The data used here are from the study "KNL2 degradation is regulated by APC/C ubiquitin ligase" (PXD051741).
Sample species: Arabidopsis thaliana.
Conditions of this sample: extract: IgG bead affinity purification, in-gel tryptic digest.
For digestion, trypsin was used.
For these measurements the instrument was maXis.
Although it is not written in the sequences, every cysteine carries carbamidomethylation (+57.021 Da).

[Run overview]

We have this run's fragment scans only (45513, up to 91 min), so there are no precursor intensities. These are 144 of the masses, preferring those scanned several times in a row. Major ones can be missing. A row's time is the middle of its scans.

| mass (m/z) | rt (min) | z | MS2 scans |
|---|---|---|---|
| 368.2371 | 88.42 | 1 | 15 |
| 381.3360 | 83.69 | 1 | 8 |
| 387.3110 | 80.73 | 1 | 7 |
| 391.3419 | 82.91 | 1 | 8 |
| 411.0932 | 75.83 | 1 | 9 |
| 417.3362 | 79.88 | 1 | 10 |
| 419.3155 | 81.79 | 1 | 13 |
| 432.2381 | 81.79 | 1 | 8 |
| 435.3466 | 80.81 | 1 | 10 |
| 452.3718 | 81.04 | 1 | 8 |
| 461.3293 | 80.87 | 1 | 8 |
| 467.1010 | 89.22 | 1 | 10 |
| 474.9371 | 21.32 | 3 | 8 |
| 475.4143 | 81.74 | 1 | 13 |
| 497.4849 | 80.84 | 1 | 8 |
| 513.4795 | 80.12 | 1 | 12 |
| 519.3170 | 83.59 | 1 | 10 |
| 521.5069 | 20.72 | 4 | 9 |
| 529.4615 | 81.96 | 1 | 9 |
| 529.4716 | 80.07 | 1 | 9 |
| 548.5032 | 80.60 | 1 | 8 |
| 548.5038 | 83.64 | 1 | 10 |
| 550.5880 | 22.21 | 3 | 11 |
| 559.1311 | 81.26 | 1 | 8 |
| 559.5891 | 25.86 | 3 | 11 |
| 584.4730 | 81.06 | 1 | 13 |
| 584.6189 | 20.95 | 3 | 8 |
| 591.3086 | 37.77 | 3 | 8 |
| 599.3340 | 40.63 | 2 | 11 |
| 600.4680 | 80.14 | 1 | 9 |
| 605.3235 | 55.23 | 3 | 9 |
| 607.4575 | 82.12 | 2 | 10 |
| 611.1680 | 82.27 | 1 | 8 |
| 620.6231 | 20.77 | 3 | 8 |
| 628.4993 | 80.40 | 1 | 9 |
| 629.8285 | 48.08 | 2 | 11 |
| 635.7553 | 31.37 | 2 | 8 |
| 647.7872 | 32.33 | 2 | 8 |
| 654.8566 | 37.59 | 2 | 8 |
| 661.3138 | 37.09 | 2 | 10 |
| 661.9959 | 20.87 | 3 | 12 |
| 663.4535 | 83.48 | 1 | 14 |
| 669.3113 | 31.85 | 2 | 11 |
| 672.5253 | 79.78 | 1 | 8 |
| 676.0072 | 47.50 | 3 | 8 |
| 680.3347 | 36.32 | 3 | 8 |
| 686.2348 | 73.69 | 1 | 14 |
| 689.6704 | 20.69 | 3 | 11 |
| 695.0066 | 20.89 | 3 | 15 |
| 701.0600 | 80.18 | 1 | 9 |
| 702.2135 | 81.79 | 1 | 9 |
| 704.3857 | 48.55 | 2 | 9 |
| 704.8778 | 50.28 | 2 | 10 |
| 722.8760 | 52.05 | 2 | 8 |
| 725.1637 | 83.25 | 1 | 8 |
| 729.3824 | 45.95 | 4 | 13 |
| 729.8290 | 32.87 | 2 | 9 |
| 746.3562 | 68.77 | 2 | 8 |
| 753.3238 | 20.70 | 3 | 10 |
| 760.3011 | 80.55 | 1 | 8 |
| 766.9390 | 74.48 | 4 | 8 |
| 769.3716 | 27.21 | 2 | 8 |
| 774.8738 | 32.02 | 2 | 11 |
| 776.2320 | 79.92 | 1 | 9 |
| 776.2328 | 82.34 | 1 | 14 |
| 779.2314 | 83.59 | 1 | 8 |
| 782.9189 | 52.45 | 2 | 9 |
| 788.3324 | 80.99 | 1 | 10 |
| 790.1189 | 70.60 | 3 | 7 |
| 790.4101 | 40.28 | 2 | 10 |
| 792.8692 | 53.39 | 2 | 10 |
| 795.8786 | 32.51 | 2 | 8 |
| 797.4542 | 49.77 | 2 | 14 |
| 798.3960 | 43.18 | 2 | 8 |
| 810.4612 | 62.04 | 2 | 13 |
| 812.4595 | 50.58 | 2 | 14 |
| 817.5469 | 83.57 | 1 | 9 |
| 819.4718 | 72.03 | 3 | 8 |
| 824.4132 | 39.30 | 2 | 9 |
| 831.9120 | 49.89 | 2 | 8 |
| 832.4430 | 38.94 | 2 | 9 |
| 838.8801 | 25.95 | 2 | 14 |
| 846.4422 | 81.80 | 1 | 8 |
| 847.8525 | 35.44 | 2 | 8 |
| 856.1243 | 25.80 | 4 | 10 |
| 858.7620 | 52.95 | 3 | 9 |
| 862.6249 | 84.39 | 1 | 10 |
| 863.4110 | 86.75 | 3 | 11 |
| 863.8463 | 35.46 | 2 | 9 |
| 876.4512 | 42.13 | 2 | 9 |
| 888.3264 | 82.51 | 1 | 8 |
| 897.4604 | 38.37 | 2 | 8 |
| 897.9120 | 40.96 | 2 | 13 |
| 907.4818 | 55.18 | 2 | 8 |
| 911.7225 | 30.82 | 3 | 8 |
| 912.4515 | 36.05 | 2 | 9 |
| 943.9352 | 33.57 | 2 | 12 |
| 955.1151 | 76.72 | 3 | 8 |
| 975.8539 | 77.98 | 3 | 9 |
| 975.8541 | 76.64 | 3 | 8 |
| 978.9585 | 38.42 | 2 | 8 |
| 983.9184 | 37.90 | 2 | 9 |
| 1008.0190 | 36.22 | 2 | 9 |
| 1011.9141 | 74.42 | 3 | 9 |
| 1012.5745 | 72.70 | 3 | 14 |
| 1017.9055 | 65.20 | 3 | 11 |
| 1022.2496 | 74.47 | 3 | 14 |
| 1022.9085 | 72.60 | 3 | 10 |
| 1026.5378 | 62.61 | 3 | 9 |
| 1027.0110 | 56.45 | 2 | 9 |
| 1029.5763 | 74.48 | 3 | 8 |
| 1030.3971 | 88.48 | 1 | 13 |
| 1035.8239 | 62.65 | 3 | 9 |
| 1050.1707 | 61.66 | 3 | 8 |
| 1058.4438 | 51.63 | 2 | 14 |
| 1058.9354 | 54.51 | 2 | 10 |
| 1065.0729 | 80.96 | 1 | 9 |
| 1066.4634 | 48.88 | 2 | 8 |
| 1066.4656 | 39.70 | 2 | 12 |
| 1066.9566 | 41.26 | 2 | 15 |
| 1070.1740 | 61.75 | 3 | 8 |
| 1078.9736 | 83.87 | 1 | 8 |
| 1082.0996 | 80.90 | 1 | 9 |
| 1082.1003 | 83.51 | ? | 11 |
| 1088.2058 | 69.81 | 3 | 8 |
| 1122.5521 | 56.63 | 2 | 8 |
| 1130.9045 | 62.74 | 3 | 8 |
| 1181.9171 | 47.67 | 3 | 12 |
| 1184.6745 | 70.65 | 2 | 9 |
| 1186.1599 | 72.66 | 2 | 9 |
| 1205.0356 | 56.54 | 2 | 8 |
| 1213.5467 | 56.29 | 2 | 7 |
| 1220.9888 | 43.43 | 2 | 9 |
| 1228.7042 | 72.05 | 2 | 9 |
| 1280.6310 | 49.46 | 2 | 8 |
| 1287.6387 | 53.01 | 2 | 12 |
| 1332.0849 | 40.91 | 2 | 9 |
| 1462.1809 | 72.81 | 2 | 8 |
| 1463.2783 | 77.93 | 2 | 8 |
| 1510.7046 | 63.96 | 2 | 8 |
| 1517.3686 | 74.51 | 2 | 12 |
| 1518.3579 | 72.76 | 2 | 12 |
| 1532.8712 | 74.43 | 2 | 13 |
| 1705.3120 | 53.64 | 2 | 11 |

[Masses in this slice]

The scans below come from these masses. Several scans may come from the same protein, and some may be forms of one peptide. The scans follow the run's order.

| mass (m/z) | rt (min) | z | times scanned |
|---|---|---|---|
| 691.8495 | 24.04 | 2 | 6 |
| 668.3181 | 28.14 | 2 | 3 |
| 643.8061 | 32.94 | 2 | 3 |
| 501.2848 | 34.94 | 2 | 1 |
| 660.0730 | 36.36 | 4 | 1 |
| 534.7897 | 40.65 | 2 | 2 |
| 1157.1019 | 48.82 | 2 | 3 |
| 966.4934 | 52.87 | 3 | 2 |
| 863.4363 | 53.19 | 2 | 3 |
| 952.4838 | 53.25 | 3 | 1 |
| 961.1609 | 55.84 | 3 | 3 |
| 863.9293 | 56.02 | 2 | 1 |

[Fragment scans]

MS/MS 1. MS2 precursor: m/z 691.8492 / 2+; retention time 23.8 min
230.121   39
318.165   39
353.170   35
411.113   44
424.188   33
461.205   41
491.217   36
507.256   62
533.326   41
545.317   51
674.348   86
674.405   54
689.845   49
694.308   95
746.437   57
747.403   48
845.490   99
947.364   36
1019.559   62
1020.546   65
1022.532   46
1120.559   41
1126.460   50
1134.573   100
Putative peptide: CSLILSFLCNR
How sure: 30%
Source protein: dihydroneopterin aldolase (FOLB3, F4IYU3), if the peptide is right
Peak identities: 674.348 = b6; 1022.532 = y8

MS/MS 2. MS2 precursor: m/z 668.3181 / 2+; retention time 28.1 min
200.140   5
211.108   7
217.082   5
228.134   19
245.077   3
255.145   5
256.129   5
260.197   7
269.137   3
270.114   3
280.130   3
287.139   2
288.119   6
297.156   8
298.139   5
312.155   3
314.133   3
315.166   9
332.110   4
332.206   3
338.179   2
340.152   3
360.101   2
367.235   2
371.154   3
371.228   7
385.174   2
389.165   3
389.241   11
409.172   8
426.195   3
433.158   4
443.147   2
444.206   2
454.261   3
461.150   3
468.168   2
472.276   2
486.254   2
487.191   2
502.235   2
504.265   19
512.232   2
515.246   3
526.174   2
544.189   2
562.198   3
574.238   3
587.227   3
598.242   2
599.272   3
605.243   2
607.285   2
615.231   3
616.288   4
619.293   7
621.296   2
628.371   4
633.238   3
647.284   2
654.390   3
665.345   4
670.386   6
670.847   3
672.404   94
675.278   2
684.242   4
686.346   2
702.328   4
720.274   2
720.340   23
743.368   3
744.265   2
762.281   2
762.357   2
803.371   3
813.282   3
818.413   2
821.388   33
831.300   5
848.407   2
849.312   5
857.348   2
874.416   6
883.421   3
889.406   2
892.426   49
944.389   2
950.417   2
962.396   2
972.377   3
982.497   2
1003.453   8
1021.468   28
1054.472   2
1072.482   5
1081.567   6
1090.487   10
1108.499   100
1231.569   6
Putative peptide: NLSEATTDDELK
How sure: 99%
Source protein: Polyadenylate-binding protein 4 (PAB4, O22173)
Peak identities: 200.140 = a2; 211.108 = b2-NH3; 217.082 = internal SE; 228.134 = b2; 245.077 = internal DE; 260.197 = y2; 288.119 = internal SEA; 297.156 = b3-H2O; 298.139 = b3-NH3; 315.166 = b3; 332.110 = internal TDD; 360.101 = internal DDE; 371.228 = y3-H2O; 389.165 = internal SEAT; 389.241 = y3; 426.195 = b4-H2O; 433.158 = internal TTDD; 444.206 = b4; 461.150 = internal TDDE; 486.254 = y4-H2O; 502.235 = y9-H2O++; 504.265 = y4; 515.246 = b5; 599.272 = b6-NH3; 616.288 = b6; 619.293 = y5; 702.328 = y6-H2O; 720.340 = y6; 803.371 = y7-H2O; 821.388 = y7; 874.416 = y8-H2O; 892.426 = y8; 1003.453 = y9-H2O; 1021.468 = y9; 1090.487 = y10-H2O; 1108.499 = y10

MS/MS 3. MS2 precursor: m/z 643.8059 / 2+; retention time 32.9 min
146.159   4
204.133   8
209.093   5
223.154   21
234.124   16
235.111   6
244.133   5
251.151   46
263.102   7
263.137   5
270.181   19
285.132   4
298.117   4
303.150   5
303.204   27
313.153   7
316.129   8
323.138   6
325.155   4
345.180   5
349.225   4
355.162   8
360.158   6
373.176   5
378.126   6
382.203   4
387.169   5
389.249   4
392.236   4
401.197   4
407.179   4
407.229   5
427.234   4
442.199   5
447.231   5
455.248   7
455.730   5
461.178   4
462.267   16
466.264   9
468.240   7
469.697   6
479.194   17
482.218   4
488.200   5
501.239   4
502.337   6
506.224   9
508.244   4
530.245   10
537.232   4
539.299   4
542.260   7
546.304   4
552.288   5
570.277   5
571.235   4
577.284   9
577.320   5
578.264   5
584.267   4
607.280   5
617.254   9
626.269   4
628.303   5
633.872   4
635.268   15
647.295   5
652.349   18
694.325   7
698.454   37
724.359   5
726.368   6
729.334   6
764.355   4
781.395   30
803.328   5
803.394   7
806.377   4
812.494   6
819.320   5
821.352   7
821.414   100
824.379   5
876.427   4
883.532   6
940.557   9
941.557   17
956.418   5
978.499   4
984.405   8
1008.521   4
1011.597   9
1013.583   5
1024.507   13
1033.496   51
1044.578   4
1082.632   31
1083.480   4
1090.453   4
Putative peptide: FDDKEWYVGK
How sure: 99%
Source protein: Polyadenylate-binding protein 4 (PAB4, O22173)
Peak identities: 204.133 = y2; 235.111 = a2; 263.102 = b2; 303.204 = y3; 378.126 = b3; 455.248 = y7++; 466.264 = y4; 479.194 = internal EWY; 488.200 = internal DDKE; 506.224 = b4; 570.277 = y9++; 578.264 = internal EWYV; 617.254 = b5-H2O; 635.268 = b5; 652.349 = y5; 764.355 = y6-NH3; 781.395 = y6; 803.328 = b6-H2O; 821.352 = b6; 956.418 = a7; 984.405 = b7; 1024.507 = y8; 1083.480 = b8
Another precursor seems to contribute: LHPDPFDSISR (2+), giving 251.151 = b2; 462.267 = y4; 724.359 = y6; 821.414 = y7; 1033.496 = y9

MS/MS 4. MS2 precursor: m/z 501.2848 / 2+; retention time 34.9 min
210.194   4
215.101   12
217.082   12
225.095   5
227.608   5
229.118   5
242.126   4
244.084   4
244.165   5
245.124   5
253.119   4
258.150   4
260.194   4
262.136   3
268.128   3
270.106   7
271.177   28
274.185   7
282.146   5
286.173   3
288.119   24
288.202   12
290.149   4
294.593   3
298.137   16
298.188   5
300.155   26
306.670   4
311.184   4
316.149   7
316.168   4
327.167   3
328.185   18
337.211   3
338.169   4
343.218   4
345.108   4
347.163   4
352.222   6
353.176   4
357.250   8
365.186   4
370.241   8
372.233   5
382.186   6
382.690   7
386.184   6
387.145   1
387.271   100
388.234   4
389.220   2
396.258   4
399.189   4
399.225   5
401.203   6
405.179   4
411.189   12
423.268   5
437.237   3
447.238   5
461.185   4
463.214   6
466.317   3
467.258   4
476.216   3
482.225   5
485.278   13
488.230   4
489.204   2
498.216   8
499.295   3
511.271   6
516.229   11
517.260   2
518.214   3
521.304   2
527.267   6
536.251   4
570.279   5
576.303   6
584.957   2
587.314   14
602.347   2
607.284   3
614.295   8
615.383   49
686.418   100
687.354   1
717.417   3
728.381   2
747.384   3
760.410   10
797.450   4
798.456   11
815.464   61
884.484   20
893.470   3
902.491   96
Putative peptide: VSEALDVLR
How sure: 95%
Source protein: Polyadenylate-binding protein 4 (PAB4, O22173) (or a close relative)
Peak identities: 215.101 = internal DV; 217.082 = internal SE; 229.118 = internal LD; 270.106 = internal SEA-H2O; 271.177 = y2-NH3; 288.119 = internal SEA; 288.202 = y2; 298.137 = b3-H2O; 300.155 = internal ALD; 316.149 = b3; 328.185 = internal LDV; 370.241 = y3-NH3; 387.271 = y3; 399.225 = y7-H2O++; 401.203 = internal SEAL; 615.383 = y5; 686.418 = y6; 797.450 = y7-H2O; 815.464 = y7; 884.484 = y8-H2O; 902.491 = y8

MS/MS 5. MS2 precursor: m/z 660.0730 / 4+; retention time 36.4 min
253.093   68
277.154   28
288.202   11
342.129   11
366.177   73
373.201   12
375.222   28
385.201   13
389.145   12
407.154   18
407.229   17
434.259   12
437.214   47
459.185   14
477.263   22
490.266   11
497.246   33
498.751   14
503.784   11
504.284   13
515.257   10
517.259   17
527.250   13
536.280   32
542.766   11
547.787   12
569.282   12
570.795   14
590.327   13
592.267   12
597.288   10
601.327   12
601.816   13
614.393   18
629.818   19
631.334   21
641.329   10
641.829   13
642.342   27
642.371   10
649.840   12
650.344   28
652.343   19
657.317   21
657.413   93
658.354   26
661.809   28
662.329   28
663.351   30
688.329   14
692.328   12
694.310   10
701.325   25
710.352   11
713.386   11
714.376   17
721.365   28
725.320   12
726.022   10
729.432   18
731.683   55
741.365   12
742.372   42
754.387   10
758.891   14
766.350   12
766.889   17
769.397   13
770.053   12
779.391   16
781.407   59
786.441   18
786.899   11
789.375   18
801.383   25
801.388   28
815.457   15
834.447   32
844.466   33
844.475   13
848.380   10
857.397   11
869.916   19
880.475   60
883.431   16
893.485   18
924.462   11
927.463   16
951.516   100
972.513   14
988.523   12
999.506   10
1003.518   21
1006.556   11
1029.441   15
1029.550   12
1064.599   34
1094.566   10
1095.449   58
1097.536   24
Putative peptide: YAPLPEDLHTVSNWSGTHEVQTR
How sure: 90%
Source protein: L-galactono-1,4-lactone dehydrogenase, mitochondrial (GLDH, Q9SU56)
Peak identities: 385.201 = y6++; 498.751 = y9-H2O++; 569.282 = b10++; 662.329 = b12++; 692.328 = y12-H2O++; 701.325 = y12++; 710.352 = b13-H2O++; 731.683 = y19+++; 769.397 = y6; 801.388 = y14++; 869.916 = y15++; 927.463 = y8

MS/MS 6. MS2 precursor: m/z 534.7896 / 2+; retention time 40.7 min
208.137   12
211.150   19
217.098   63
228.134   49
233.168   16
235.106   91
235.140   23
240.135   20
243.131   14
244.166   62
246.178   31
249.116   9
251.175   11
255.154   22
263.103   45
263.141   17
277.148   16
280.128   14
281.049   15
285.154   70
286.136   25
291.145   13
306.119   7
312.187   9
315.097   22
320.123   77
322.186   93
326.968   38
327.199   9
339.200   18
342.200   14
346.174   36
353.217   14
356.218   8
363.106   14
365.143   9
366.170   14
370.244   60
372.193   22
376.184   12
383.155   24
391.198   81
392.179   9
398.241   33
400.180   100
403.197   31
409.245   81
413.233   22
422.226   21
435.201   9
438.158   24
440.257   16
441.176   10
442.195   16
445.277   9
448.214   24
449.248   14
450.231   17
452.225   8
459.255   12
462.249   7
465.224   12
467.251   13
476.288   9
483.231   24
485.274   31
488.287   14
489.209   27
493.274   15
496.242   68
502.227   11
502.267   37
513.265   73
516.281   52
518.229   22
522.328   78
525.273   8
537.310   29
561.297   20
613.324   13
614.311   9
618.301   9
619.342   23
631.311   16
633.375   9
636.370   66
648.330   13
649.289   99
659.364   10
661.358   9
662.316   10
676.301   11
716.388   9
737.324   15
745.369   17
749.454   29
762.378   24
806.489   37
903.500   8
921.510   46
Putative peptide: FDGLNLYVK
How sure: 99%
Source protein: Polyadenylate-binding protein 4 (PAB4, O22173)
Peak identities: 235.106 = a2; 246.178 = y2; 263.103 = b2; 285.154 = internal GLN; 320.123 = b3; 391.198 = internal NLY; 398.241 = internal GLNL; 400.180 = internal DGLN; 409.245 = y3; 522.328 = y4; 619.342 = y5-NH3; 636.370 = y5; 749.454 = y6; 806.489 = y7; 903.500 = y8-H2O; 921.510 = y8

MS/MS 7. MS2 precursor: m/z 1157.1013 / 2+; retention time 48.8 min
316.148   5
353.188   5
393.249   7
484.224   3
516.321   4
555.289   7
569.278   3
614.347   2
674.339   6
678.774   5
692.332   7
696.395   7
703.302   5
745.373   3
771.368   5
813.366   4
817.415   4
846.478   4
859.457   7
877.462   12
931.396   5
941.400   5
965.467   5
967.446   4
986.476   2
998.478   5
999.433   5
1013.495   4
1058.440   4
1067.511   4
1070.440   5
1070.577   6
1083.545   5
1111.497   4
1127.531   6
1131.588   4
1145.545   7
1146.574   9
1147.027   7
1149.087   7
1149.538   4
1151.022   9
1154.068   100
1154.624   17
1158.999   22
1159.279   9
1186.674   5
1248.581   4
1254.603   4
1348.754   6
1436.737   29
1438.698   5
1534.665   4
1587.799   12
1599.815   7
Putative peptide: TLLGESLYPLVDQIESEHAAK
How sure: 90%
Source protein: Polyadenylate-binding protein 4 (PAB4, O22173)
Peak identities: 555.289 = y5; 696.395 = b7-H2O; 771.368 = y7; 859.457 = b8-H2O; 877.462 = b8; 1127.531 = y10; 1186.674 = b11; 1436.737 = y13; 1599.815 = y14

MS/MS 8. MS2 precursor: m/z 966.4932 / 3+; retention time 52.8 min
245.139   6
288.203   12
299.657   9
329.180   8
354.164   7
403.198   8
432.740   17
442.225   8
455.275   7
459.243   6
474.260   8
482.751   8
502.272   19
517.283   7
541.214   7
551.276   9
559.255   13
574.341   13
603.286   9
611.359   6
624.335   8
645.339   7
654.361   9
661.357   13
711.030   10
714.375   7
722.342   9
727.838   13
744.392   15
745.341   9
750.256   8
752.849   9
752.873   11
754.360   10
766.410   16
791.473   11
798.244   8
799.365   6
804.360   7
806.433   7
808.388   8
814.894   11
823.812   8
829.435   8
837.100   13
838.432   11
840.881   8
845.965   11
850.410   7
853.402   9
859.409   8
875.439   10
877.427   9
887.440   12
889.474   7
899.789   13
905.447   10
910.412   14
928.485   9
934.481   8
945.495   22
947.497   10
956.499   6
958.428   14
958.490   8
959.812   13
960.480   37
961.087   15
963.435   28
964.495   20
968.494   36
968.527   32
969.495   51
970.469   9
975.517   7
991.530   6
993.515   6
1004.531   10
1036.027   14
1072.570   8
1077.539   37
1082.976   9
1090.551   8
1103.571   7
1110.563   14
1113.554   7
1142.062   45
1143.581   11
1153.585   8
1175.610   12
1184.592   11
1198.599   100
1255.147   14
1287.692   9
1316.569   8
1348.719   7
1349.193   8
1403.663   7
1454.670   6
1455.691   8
Putative peptide: VTGMLLEM[Oxidation]DQTEVLHLLESPEALNAK
How sure: 90%
Source protein: Polyadenylate-binding protein 4 (PAB4, O22173)
Peak identities: 403.198 = internal TGML; 502.272 = b5; 661.357 = y12++; 744.392 = b7; 829.435 = y8; 899.789 = y24+++; 905.447 = b16-NH3++; 958.490 = y9; 960.480 = prec-H2O+++; 1077.539 = y19++; 1142.062 = y20++; 1198.599 = y21++; 1255.147 = y22++; 1349.193 = y24++

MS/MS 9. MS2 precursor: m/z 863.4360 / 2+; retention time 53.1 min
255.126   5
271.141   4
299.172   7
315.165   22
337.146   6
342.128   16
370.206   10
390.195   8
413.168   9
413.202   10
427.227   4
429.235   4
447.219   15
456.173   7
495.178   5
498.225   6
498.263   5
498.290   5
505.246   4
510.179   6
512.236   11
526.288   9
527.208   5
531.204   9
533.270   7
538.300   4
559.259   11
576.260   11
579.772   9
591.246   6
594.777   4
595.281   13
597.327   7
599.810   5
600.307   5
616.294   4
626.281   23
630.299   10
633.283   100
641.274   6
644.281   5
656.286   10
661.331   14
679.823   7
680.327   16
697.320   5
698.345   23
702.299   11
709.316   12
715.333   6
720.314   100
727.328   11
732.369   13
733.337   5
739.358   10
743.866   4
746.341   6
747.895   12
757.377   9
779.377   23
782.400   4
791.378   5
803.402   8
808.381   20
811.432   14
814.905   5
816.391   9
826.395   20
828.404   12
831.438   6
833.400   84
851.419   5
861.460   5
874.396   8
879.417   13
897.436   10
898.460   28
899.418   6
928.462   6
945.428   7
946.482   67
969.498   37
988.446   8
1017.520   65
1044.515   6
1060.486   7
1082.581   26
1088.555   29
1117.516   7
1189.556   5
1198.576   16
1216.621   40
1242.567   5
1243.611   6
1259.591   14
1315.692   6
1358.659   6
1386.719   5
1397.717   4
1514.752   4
Putative peptide: SGSPSDLLASLSINDHL
How sure: 99%
Source protein: Polyadenylate-binding protein 4 (PAB4, O22173)
Peak identities: 498.225 = y4; 531.204 = b6; 616.294 = a7; 626.281 = b7-H2O; 644.281 = b7; 680.327 = y6-H2O; 698.345 = y6; 739.358 = b8-H2O; 747.895 = y14++; 757.377 = b8; 782.400 = y15-H2O++; 811.432 = y7; 828.404 = b9; 897.436 = b10-H2O; 898.460 = y8; 969.498 = y9; 1082.581 = y10; 1397.717 = y13

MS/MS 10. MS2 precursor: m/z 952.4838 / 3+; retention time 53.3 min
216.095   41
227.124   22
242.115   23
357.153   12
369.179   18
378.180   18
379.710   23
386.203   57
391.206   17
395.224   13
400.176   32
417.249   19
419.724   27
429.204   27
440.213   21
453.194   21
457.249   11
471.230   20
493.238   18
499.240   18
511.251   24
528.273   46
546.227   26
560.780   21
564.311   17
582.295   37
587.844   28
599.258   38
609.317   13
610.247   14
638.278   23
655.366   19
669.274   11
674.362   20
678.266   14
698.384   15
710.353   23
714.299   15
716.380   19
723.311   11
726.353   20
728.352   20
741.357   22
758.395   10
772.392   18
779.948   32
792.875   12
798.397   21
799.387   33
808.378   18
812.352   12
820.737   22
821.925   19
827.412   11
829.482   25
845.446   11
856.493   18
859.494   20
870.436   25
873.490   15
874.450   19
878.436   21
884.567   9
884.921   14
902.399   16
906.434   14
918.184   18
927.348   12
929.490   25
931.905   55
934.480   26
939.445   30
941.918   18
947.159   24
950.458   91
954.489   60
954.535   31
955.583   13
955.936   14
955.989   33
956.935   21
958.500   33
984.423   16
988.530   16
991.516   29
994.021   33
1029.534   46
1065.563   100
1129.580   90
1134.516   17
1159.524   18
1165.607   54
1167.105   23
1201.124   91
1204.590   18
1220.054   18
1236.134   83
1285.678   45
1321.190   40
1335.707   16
Putative peptide: not identified

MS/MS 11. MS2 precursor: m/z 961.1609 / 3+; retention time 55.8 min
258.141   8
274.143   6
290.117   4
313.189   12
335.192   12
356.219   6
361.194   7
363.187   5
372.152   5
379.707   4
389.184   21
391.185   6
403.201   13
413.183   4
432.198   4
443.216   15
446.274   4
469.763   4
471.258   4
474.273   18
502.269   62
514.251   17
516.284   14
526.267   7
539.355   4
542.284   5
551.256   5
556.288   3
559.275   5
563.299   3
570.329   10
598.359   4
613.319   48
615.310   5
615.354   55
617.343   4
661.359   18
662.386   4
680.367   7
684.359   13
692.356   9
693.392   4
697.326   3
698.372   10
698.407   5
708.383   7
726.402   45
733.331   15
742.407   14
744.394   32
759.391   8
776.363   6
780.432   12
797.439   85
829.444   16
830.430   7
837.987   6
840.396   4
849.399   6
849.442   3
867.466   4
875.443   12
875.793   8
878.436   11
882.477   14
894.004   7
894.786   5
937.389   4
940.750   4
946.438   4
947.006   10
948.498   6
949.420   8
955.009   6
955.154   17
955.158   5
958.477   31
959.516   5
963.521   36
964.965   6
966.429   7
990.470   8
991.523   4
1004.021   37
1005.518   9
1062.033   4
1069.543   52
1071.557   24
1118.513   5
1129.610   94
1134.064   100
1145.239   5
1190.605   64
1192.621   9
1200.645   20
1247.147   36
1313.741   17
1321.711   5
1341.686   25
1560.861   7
Compared with scan 8, the neutral mass is about 16.00 Da lighter. Recurring here: scan 8's b5, b7, y8, y9 and y12++. Moved by the same mass, divided by the ion's charge: that scan's y19++ to 1069.543, y20++ to 1134.064, y21++ to 1190.605, y22++ to 1247.147.
Putative peptide: VTGMLLEMDQTEVLHLLESPEALNAK
How sure: 99%
Source protein: Polyadenylate-binding protein 4 (PAB4, O22173)
Peak identities: 258.141 = b3; 290.117 = internal TGM; 356.219 = internal LLE; 389.184 = b4; 403.201 = internal TGML; 474.273 = a5; 502.269 = b5; 615.354 = b6; 661.359 = y12++; 742.407 = y7; 744.394 = b7; 829.444 = y8; 875.443 = b8; 882.477 = y16++; 955.158 = prec-H2O+++; 958.477 = y9; 990.470 = b9; 1004.021 = y18++; 1062.033 = b19-NH3++; 1069.543 = y19++; 1071.557 = y10; 1118.513 = b10; 1134.064 = y20++; 1190.605 = y21++; 1247.147 = y22++; 1321.711 = y12

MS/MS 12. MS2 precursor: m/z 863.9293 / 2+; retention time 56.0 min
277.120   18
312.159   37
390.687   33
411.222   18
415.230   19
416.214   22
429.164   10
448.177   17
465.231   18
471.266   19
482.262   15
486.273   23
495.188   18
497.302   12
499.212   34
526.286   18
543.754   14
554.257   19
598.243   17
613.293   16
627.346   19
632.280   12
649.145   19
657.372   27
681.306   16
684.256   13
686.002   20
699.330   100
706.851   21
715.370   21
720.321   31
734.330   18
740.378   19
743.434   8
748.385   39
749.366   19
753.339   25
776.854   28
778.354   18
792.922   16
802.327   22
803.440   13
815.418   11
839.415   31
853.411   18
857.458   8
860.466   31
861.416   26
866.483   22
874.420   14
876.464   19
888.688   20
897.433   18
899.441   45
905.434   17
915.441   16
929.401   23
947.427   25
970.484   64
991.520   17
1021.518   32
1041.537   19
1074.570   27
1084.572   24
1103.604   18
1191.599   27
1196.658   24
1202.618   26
Compared with scan 9, this peptide measures about 0.99 Da heavier. Shifted by that mass, divided by the ion's charge: that scan's y4 to 499.212, y6 to 699.330, y8 to 899.441, y9 to 970.484, y14++ to 748.385.
Putative peptide: SGSPSDLLASLSIN[Deamidated]DHL
How sure: 80%
Source protein: Polyadenylate-binding protein 4 (PAB4, O22173), if the peptide is right
Peak identities: 499.212 = y4; 526.286 = internal PSDLL; 699.330 = y6; 748.385 = y14++; 897.433 = b10-H2O; 899.441 = y8; 915.441 = b10; 970.484 = y9; 1196.658 = y11

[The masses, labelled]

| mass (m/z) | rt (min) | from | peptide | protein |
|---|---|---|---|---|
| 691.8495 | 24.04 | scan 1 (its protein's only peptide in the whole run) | CSLILSFLCNR (only a guess) | FOLB3, if the peptide is right (rests on one peptide) |
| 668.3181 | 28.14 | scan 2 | NLSEATTDDELK | PAB4 |
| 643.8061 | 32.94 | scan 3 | FDDKEWYVGK | PAB4 |
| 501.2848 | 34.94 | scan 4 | VSEALDVLR | PAB4 (or a close relative) |
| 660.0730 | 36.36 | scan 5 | YAPLPEDLHTVSNWSGTHEVQTR | GLDH |
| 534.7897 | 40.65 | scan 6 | FDGLNLYVK | PAB4 |
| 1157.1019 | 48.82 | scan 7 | TLLGESLYPLVDQIESEHAAK | PAB4 |
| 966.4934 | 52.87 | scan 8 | VTGMLLEM[Oxidation]DQTEVLHLLESPEALNAK | PAB4 |
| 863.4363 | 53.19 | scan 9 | SGSPSDLLASLSINDHL | PAB4 |
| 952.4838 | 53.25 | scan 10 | not assigned | - |
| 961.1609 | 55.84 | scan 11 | VTGMLLEMDQTEVLHLLESPEALNAK | PAB4 |
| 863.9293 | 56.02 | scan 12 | SGSPSDLLASLSIN[Deamidated]DHL (uncertain) | PAB4, if the peptide is right |

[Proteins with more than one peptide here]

- Scans 2, 3, 4, 6, 7, 8, 9 and 11: 7 peptides of Polyadenylate-binding protein 4 (PAB4, O22173). These scans cover residues 231-242, 290-299, 325-333, 576-631 and 646-662 of its 662 residues. 1 of the peptides could also come from a close relative. Scan 12 may belong here too.